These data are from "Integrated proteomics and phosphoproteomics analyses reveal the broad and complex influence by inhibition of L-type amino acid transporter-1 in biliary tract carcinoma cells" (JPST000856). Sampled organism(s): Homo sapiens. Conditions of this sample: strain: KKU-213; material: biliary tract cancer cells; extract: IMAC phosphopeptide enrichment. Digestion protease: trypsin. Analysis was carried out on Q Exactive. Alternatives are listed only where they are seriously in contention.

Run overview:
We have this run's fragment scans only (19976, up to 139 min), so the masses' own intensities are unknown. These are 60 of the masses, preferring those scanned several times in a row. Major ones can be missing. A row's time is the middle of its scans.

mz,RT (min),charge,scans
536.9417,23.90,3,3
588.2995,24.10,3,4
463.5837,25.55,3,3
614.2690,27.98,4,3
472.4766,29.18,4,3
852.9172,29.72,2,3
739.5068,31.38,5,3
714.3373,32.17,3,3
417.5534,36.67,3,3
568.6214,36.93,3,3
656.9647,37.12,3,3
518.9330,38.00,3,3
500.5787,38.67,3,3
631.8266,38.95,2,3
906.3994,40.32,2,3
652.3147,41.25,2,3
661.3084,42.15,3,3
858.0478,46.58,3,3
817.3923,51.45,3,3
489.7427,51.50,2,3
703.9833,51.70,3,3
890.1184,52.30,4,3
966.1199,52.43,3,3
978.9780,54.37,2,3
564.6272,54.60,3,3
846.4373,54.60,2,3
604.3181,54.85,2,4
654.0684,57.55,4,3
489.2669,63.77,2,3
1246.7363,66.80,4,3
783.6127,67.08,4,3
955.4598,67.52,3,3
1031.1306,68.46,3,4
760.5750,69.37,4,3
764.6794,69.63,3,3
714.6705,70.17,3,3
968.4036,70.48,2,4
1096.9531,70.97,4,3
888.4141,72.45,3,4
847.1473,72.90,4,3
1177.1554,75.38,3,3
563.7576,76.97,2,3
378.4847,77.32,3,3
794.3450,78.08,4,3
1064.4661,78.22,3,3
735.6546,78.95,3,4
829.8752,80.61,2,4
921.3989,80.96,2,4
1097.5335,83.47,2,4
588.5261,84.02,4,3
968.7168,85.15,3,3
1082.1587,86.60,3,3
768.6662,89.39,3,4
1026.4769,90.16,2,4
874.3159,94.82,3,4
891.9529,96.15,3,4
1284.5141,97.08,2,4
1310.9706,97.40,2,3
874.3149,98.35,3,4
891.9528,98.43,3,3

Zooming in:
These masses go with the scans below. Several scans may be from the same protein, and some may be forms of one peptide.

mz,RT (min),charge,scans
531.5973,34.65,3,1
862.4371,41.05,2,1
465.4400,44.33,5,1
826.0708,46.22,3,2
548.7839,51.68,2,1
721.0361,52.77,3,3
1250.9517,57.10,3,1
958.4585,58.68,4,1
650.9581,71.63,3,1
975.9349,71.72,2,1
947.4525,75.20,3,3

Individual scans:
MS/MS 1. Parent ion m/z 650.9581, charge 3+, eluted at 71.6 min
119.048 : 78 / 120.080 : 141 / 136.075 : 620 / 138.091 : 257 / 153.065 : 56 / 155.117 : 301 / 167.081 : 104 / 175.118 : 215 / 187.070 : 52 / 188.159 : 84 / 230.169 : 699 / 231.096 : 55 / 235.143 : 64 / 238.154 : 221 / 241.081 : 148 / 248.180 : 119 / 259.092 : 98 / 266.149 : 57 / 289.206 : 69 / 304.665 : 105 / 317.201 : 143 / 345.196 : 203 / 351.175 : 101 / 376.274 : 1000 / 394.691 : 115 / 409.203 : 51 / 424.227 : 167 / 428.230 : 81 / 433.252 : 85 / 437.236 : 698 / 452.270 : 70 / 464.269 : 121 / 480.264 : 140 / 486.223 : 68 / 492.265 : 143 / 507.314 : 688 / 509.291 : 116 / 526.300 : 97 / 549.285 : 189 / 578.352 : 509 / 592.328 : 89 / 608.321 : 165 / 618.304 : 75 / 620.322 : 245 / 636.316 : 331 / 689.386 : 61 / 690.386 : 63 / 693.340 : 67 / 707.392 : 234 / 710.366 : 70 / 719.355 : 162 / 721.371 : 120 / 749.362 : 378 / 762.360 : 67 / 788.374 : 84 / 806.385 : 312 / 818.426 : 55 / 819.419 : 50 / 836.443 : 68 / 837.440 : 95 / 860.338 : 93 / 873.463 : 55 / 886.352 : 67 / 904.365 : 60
Assigned peaks: y1 +K[+229.1629] (376.274), y2 +M (507.314), y3 +A (578.352), y4 +E (707.392), y5 +E (836.443), b1 +[+229.1629]-S (317.201), b2 +Y (480.264), y4-H2O (689.386), y4-H2O^2+ (345.196), y5-H2O (818.426), b3-H3PO4 (549.285), b4-H3PO4 (636.316), b6-H3PO4 (904.365), a1 (289.206), a2 (452.270), internal-EE-CO (231.096), internal-EE-H2O (241.081), internal-EE (259.092), Imm-Y (136.075), cleaved tag (230.169)
Rank 1: [+229.1629]-SYS[+79.9663]STS[+79.9663]IEEAMK[+229.1629] (very low) or [+229.1629]-SYS[+79.9663]ST[+79.9663]SIEEAMK[+229.1629] (very low) or [+229.1629]-SYSS[+79.9663]T[+79.9663]SIEEAMK[+229.1629] (very low) or [+229.1629]-SYSS[+79.9663]TS[+79.9663]IEEAMK[+229.1629] (very low)
Localization is not certain.
From: RalBP1-associated Eps domain-containing protein 2 (REPS2, Q8NFH8)

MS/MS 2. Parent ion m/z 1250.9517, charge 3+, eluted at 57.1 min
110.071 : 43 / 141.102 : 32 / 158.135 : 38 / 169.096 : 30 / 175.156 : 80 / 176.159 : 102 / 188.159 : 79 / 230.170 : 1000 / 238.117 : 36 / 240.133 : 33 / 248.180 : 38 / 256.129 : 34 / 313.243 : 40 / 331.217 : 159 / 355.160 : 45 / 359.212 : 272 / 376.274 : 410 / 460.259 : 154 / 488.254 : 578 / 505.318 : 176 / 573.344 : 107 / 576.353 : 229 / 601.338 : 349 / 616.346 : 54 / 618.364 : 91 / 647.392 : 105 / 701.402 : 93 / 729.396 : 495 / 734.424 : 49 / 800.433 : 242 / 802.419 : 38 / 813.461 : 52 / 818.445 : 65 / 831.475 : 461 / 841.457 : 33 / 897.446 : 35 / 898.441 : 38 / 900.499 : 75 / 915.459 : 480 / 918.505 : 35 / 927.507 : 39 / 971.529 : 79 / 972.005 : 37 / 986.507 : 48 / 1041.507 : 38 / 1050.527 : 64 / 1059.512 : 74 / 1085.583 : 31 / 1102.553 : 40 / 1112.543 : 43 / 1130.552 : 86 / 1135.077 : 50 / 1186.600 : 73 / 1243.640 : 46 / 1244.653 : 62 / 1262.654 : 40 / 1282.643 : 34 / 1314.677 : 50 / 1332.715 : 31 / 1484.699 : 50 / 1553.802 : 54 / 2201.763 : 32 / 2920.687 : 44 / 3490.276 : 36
Assigned peaks: y1 +K[+229.1629] (376.274), y2 +E (505.318), y3 +A (576.353), y4 +A (647.392), y5 +S (734.424), y6 +P (831.475), y7 +S (918.505), b1 +[+229.1629]-E (359.212), b2 +E (488.254), b3 +L (601.338), b4 +Q (729.396), b5 +A (800.433), b6 +N[+0.9840] (915.459), y6-H2O (813.461), y7-H2O (900.499), y8-H2O (971.529), y12-H2O (1243.640), y13-H2O (1314.677), y16-H2O (1553.802), y23-NH3^2+ (1262.654), b6-H2O (897.446), b6-NH3 (898.441), b8-H3PO4 (1041.507), b9-H3PO4 (1112.543), a1 (331.217), a2 (460.259), a3 (573.344), a4 (701.402), internal-AP-CO (141.102), internal-AP (169.096), internal-ASP-H2O (238.117), internal-APA (240.133), internal-ASP (256.129), internal-PAAD (355.160), internal-K[+229.1629]EE (616.346), internal-PAADK[+229.1629]E (841.457), cleaved tag (230.170), y12-H2O isotope (1244.653)
Rank 1: [+229.1629]-EELQAN[+0.9840]GS[+79.9663]APAADK[+229.1629]EEPAAAGSGAASPSAAEK[+229.1629] (fairly high)
From: Myristoylated alanine-rich C-kinase substrate (MARCKS, P29966)

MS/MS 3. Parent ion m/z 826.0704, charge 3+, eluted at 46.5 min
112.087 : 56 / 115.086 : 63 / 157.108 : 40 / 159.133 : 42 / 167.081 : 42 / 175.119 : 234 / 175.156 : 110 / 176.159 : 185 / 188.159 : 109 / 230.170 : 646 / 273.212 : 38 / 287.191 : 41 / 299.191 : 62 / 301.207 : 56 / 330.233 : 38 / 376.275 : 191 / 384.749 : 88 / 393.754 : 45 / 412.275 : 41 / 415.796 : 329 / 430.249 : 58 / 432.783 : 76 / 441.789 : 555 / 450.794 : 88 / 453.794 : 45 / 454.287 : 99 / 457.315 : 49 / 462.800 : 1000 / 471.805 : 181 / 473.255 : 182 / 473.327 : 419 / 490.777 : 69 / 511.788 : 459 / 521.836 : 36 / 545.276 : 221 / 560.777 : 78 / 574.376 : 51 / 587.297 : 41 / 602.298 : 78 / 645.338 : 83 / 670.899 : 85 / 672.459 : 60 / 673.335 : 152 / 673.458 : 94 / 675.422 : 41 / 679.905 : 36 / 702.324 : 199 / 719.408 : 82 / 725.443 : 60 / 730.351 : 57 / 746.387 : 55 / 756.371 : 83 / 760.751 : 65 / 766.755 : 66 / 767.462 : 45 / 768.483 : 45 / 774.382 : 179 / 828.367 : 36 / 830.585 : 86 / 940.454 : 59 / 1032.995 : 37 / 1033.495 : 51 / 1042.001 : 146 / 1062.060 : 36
Assigned peaks: y1 +K[+229.1629] (376.275), y3 +PK[+229.1629] (830.585), y3^2+ (415.796), b1 +[+229.1629]-A (301.207), b2 +E (430.249), b3 +D (545.276), b4 +G (602.298), b5 +A (673.335), b6 +T (774.382), y4-H3PO4^2+ (457.315), y5-H3PO4^2+ (521.836), y8-H3PO4^2+ (670.899), b6-H2O (756.371), b8-H3PO4 (940.454), a1 (273.212), a5 (645.338), a6 (746.387), cleaved tag (230.170)
Rank 1: [+229.1629]-AEDGATPS[+79.9663]PSNET[+79.9663]PK[+229.1629]K[+229.1629] (fairly high)
From: Myristoylated alanine-rich C-kinase substrate (MARCKS, P29966)

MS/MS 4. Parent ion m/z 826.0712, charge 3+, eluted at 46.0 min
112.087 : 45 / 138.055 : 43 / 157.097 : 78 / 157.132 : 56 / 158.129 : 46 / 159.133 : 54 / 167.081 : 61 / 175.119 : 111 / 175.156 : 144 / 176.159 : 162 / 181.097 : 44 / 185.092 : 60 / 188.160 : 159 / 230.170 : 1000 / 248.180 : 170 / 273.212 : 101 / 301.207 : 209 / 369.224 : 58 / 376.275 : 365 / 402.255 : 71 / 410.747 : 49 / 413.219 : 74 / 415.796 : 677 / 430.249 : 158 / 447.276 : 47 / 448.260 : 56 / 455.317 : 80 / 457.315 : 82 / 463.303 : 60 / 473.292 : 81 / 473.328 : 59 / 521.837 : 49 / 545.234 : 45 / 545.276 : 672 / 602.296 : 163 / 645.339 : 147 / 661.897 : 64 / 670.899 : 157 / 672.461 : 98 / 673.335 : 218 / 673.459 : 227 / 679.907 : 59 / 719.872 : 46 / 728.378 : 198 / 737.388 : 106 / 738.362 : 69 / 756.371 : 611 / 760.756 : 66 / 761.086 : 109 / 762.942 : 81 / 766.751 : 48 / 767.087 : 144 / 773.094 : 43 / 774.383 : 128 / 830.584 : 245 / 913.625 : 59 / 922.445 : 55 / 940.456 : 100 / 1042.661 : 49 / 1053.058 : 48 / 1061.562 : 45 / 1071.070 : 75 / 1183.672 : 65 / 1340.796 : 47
Same precursor as scan 3. Recurring here: that scan's b2, b3, b4, b5, b6, y1, y3 and y3^2+.
Assigned peaks: y1 +K[+229.1629] (376.275), y3 +PK[+229.1629] (830.584), y3^2+ (415.796), b1 +[+229.1629]-A (301.207), b2 +E (430.249), b3 +D (545.276), b4 +G (602.296), b5 +A (673.335), b6 +T (774.383), y4-H3PO4 (913.625), y4-H3PO4^2+ (457.315), y5-H3PO4 (1042.661), y5-H3PO4^2+ (521.837), y8-H3PO4 (1340.796), y8-H3PO4^2+ (670.899), b6-H2O (756.371), b8-H3PO4 (940.456), a1 (273.212), a2 (402.255), a5 (645.339), internal-PS-CO (157.097), internal-PS-H2O (167.081), internal-PS (185.092), internal-PK[+229.1629] (455.317), cleaved tag (230.170)
Rank 1: [+229.1629]-AEDGATPS[+79.9663]PSNET[+79.9663]PK[+229.1629]K[+229.1629] (medium) or [+229.1629]-AEDGAT[+79.9663]PSPSNET[+79.9663]PK[+229.1629]K[+229.1629] (very low)
Localization is not certain.
From: Myristoylated alanine-rich C-kinase substrate (MARCKS, P29966)

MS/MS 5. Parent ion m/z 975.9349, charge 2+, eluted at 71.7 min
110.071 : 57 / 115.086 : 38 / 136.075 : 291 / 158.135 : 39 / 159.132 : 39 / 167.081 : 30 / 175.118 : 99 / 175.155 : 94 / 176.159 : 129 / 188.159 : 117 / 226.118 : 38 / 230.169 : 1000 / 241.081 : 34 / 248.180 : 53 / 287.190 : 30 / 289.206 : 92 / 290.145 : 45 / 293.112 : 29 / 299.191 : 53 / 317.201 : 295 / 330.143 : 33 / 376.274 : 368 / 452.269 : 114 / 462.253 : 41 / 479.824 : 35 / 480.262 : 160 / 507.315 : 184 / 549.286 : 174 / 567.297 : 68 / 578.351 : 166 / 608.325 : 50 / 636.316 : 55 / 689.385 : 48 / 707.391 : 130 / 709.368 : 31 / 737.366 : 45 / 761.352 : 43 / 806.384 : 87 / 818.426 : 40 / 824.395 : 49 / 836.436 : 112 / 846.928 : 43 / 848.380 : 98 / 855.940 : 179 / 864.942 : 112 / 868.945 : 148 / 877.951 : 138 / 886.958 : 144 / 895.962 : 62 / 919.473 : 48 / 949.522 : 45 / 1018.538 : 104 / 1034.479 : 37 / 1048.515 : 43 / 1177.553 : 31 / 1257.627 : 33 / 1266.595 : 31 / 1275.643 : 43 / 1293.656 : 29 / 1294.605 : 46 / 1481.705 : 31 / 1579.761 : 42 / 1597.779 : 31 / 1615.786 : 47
Assigned peaks: y1 +K[+229.1629] (376.274), y2 +M (507.315), y3 +A (578.351), y4 +E (707.391), y5 +E (836.436), y6 +I (949.522), b1 +[+229.1629]-S (317.201), b2 +Y (480.262), b3 +S (567.297), y4-H2O (689.385), y5-H2O (818.426), y7-H3PO4 (1018.538), b2-H2O (462.253), b3-H2O (549.286), b4-H3PO4 (636.316), b5-H3PO4 (737.366), a1 (289.206), a2 (452.269), Imm-Y (136.075), cleaved tag (230.169)
Rank 1: [+229.1629]-SYSS[+79.9663]TS[+79.9663]IEEAMK[+229.1629] (low) or [+229.1629]-SYSST[+79.9663]S[+79.9663]IEEAMK[+229.1629] (very low) or [+229.1629]-SYS[+79.9663]STS[+79.9663]IEEAMK[+229.1629] (very low)
Localization is not certain.
From: RalBP1-associated Eps domain-containing protein 2 (REPS2, Q8NFH8)

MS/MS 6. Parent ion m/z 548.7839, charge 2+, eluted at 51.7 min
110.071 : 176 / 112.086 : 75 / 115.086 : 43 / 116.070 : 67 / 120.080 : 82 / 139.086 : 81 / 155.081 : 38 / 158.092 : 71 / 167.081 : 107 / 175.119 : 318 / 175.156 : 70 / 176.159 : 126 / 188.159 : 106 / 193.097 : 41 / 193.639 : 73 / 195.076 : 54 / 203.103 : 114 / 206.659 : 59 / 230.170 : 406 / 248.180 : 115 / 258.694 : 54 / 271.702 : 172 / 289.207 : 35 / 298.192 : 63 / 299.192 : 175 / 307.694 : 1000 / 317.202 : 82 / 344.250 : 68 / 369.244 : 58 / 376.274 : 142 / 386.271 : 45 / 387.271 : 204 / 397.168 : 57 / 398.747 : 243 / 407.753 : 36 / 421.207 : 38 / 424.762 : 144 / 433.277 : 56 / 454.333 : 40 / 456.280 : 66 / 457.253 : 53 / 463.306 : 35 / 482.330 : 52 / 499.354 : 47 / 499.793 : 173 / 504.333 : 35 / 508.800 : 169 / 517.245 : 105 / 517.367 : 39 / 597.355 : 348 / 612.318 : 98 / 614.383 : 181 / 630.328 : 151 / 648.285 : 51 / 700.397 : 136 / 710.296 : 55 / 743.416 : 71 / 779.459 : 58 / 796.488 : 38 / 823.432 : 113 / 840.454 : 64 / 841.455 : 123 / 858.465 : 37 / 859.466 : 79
Assigned peaks: y1 +R (175.119), y3 +LV (387.271), y6 +PTD (700.397), b1 +[+229.1629]-S[+79.9663] (397.168), b4 +PTD (710.296), y1-NH3 (158.092), b4-H3PO4 (612.318), precursor-H3PO4^2+ (499.793), Imm-R-NH3 (112.086), cleaved tag (230.170)
Rank 1: [+229.1629]-S[+79.9663]PTDLVR (fairly high)
From: Zinc finger and SCAN domain-containing protein 5A (ZSCAN5A, Q9BUG6)

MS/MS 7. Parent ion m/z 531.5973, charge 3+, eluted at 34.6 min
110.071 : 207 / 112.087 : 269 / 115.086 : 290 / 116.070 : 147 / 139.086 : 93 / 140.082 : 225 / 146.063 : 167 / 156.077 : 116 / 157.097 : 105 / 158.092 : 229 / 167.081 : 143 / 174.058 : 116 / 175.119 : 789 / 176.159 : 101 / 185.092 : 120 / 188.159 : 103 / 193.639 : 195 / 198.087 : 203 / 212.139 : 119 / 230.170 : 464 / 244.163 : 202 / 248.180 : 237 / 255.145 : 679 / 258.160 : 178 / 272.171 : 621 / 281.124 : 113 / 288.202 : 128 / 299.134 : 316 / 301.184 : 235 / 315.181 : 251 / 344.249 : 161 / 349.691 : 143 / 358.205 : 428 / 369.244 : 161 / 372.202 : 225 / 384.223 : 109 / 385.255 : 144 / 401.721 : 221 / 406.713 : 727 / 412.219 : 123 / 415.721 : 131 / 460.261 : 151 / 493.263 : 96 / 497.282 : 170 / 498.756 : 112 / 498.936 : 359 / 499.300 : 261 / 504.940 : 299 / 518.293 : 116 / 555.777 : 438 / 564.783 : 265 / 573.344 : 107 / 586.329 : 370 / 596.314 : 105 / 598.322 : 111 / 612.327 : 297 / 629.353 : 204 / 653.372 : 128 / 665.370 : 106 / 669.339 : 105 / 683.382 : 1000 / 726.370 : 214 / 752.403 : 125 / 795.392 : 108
Assigned peaks: y1 +R (175.119), y2 +P (272.171), y3 +L (385.255), y4 +N (499.300), y5 +S (586.329), y6 +P (683.382), b1^2+ +[+229.1629]-R (193.639), b2^2+ +E (258.160), b3 +N (629.353), b3^2+ (315.181), b4^2+ +N (372.202), y1-NH3 (158.092), y2-NH3 (255.145), y6-H2O (665.370), y7-H3PO4 (752.403), b3-NH3 (612.327), b4-NH3 (726.370), b5-H3PO4^2+ (406.713), b7-H3PO4^2+ (498.756), b8-H3PO4^2+ (555.777), precursor-H3PO4^3+ (498.936), internal-PS-CO (157.097), internal-PS-H2O (167.081), internal-PS (185.092), internal-PSN-H2O (281.124), internal-PSN (299.134), internal-PSNL (412.219), Imm-R-NH3 (112.087), cleaved tag (230.170)
Rank 1: [+229.1629]-RENNS[+79.9663]PSNLPR (high)
From: Sex comb on midleg-like protein 1 (SCML1, Q9UN30)

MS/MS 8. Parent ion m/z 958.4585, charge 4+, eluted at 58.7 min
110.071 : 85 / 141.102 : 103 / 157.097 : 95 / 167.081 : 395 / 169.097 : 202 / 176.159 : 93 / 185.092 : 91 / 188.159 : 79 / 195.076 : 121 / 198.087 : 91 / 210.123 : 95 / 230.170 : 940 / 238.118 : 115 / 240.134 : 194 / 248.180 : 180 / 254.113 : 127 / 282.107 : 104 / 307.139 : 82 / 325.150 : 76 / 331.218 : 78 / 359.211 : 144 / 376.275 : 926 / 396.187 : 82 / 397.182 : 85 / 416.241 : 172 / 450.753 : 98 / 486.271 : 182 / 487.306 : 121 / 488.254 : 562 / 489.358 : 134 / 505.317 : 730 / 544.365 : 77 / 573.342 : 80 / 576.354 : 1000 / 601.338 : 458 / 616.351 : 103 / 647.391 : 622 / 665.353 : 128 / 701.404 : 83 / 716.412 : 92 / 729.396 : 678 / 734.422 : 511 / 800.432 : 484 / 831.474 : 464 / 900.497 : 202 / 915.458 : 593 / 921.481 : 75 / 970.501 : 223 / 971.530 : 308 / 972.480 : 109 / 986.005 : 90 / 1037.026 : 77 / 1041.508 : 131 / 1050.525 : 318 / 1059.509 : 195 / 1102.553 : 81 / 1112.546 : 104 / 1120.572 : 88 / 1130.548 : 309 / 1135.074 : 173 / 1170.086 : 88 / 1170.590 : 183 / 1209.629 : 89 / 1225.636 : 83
Compared with scan 2, this peptide measures about 79.97 Da heavier. Recurring here: scan 2's b5, b6, y1, y2, y3, y4, y5 and y6.
Assigned peaks: y1 +K[+229.1629] (376.275), y2 +E (505.317), y3 +A (576.354), y4 +A (647.391), y5 +S (734.422), y6 +P (831.474), y6^2+ (416.241), b1 +[+229.1629]-E (359.211), b2 +E (488.254), b3 +L (601.338), b4 +Q (729.396), b5 +A (800.432), b6 +N[+0.9840] (915.458), b7 +G (972.480), b8 +S (1059.509), b9 +A (1130.548), b14^2+ (921.481), b15^2+ +E (986.005), b16^2+ +E (1050.525), b19^2+ +PAA (1170.086), y2-H2O (487.306), y5-H2O (716.412), y7-H3PO4 (900.497), y7-H3PO4^2+ (450.753), y8-H3PO4 (971.530), y8-H3PO4^2+ (486.271), b8-H2O (1041.508), b9-H2O (1112.546), a1 (331.218), a3 (573.342), a4 (701.404), a9 (1102.553), internal-AP-CO (141.102), internal-PS-CO (157.097), internal-PS-H2O (167.081), internal-AP (169.097), internal-PS (185.092), internal-APA (240.134), internal-K[+229.1629]EE (616.351), cleaved tag (230.170), b19^2+ isotope (1170.590)
Rank 1: [+229.1629]-EELQAN[+0.9840]GSAPAADK[+229.1629]EEPAAAGS[+79.9663]GAAS[+79.9663]PSAAEK[+229.1629] (fairly high)
From: Myristoylated alanine-rich C-kinase substrate (MARCKS, P29966)

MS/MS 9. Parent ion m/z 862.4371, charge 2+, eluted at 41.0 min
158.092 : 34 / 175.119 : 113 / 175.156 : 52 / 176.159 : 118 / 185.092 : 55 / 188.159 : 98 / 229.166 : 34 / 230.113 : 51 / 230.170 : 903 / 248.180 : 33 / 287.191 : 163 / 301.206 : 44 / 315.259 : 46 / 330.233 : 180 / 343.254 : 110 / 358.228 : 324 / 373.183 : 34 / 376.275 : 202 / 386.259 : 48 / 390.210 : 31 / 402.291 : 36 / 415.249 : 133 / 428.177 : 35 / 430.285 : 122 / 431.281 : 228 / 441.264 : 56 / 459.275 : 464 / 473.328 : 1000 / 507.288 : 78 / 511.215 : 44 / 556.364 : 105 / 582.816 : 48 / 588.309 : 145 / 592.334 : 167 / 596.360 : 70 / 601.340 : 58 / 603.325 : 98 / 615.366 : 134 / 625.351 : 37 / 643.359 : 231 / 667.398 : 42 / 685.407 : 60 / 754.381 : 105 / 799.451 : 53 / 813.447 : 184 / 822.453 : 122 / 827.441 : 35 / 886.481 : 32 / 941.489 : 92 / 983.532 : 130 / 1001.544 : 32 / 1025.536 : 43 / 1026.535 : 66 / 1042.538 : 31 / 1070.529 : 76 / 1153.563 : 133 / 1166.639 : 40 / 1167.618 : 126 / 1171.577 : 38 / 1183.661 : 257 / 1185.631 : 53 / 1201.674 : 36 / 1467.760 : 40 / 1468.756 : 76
Assigned peaks: y1 +K[+229.1629] (376.275), y2 +P (473.328), b1 +[+229.1629]-G (287.191), b2 +A (358.228), b3 +T (459.275), b5 +PS (643.359), b7 +PS (827.441), b8 +N (941.489), b9 +E (1070.529), y3-H3PO4 (556.364), y4-H3PO4 (685.407), y5-H3PO4 (799.451), y6-H3PO4 (886.481), y7-H3PO4 (983.532), y9-H3PO4 (1167.618), b3-H2O (441.264), b5-H2O (625.351), b10-H3PO4 (1153.563), a2 (330.233), a3 (431.281), a5 (615.366), a9 (1042.538), precursor-H3PO4^2+ (813.447), internal-PS (185.092), internal-PSNE (428.177), cleaved tag (230.170)
Rank 1: [+229.1629]-GATPSPSNET[+79.9663]PK[+229.1629] (high)
From: Myristoylated alanine-rich C-kinase substrate (MARCKS, P29966)

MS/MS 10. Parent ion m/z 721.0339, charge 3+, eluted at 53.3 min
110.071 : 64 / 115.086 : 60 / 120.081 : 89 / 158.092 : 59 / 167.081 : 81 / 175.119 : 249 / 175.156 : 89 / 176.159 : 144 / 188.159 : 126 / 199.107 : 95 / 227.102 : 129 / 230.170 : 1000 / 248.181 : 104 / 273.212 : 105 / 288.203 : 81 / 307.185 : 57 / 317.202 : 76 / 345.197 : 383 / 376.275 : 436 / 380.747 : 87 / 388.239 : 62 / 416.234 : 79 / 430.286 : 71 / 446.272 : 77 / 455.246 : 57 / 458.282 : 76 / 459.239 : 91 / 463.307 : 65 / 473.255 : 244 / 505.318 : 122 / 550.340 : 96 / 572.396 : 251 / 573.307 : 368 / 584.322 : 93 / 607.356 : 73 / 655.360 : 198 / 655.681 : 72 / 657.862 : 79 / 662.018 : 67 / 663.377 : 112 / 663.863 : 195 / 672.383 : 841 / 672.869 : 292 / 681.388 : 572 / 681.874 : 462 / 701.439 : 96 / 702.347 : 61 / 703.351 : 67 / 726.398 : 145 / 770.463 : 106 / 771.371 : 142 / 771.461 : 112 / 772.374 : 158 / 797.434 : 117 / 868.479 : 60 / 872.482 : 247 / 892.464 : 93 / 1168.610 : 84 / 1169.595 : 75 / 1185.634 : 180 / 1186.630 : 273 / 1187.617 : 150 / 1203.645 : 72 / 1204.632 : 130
Assigned peaks: y1 +K[+229.1629] (376.275), y2 +E (505.318), y4 +PV (701.439), b2 +[+229.1629]-GE (416.234), b4 +PA (584.322), b5 +A (655.360), b6 +A (726.398), b7 +A (797.434), b8 +A (868.479), y5-H3PO4 (770.463), a2 (388.239), cleaved tag (230.170)
Rank 1: [+229.1629]-GEPAAAAAPEAGAS[+79.9663]PVEK[+229.1629] (high)
From: Myristoylated alanine-rich C-kinase substrate (MARCKS, P29966)

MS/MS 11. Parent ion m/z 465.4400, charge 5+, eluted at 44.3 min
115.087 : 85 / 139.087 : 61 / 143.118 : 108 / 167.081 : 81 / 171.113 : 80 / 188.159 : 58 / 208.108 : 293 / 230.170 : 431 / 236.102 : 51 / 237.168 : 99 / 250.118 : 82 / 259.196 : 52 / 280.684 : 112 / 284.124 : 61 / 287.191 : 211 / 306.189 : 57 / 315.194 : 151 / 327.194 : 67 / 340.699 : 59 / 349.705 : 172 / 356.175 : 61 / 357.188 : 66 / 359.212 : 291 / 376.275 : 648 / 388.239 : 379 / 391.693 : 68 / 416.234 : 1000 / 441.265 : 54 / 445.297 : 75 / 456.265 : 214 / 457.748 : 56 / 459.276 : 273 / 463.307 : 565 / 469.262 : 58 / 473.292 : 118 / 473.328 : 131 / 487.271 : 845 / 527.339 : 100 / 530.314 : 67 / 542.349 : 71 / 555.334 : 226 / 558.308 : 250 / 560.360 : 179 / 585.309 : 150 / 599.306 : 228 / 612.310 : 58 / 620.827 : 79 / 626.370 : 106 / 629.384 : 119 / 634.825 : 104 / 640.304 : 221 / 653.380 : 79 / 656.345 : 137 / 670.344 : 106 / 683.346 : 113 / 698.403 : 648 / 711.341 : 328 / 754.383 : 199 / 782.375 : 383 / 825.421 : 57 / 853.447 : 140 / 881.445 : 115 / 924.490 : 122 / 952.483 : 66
Assigned peaks: y1 +K[+229.1629] (376.275), y2 +S (463.307), y3 +P (560.360), y3^2+ (280.684), b1 +[+229.1629]-G (287.191), b2 +E (416.234), b3 +A (487.271), b4 +A (558.308), b7^2+ +AER (457.748), b10^2+ +PGE (599.306), b11^2+ +A (634.825), b12^2+ +A (670.344), y2-H2O (445.297), y3-H2O (542.349), y4-H3PO4 (629.384), y4-H3PO4^2+ (315.194), b3-H2O (469.262), a1 (259.196), a2 (388.239), a3 (459.276), a4 (530.314), internal-AV-CO (143.118), internal-AV (171.113), internal-PGE (284.124), internal-AER (357.188), cleaved tag (230.170)
Rank 1: [+229.1629]-GEAAAERPGEAAVASS[+79.9663]PSK[+229.1629] (fairly high)
From: Myristoylated alanine-rich C-kinase substrate (MARCKS, P29966)

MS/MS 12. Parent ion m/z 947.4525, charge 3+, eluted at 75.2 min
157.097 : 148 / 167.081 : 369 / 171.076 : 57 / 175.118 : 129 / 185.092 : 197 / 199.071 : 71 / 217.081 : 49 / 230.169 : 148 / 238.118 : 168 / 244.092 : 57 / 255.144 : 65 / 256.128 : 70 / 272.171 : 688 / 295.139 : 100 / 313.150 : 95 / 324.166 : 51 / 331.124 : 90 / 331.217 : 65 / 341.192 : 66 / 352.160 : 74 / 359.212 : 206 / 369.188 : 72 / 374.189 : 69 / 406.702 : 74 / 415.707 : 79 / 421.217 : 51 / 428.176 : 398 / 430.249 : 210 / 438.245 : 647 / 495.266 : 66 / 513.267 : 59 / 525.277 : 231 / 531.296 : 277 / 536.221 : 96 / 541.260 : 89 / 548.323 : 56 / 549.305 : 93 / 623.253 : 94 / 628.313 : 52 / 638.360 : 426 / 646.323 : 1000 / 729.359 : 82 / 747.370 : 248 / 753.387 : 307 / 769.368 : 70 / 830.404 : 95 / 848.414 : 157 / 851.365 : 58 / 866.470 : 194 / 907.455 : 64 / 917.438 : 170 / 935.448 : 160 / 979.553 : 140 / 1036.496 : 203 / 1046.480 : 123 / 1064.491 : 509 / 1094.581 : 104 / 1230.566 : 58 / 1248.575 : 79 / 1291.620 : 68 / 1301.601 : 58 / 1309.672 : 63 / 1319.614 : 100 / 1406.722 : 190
Assigned peaks: none made
Rank 1: no peptide assigned

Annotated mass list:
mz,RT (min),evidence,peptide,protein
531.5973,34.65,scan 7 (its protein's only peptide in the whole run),[+229.1629]-RENNS[+79.9663]PSNLPR,SCML1 (rests on one peptide)
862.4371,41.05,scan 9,[+229.1629]-GATPSPSNET[+79.9663]PK[+229.1629],MARCKS
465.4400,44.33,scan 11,[+229.1629]-GEAAAERPGEAAVASS[+79.9663]PSK[+229.1629],MARCKS
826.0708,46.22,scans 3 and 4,[+229.1629]-AEDGATPS[+79.9663]PSNET[+79.9663]PK[+229.1629]K[+229.1629],MARCKS
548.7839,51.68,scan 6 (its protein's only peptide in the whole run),[+229.1629]-S[+79.9663]PTDLVR,ZSCAN5A (rests on one peptide)
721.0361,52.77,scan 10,[+229.1629]-GEPAAAAAPEAGAS[+79.9663]PVEK[+229.1629],MARCKS
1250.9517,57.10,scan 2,[+229.1629]-EELQAN[+0.9840]GS[+79.9663]APAADK[+229.1629]EEPAAAGSGAASPSAAEK[+229.1629],MARCKS
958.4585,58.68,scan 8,[+229.1629]-EELQAN[+0.9840]GSAPAADK[+229.1629]EEPAAAGS[+79.9663]GAAS[+79.9663]PSAAEK[+229.1629],MARCKS
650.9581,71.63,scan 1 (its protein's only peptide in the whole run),[+229.1629]-SYS[+79.9663]STS[+79.9663]IEEAMK[+229.1629] (site uncertain),REPS2 (rests on one peptide)
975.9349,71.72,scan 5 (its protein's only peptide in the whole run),[+229.1629]-SYSS[+79.9663]TS[+79.9663]IEEAMK[+229.1629] (site uncertain),REPS2 (rests on one peptide)
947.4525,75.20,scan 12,unknown,-

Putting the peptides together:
- Scans 2, 3, 4, 8, 9, 10 and 11: 5 peptides of Myristoylated alanine-rich C-kinase substrate (MARCKS, P29966). These scans cover residues 12-30, 56-105 and 138-153 of its 332 residues.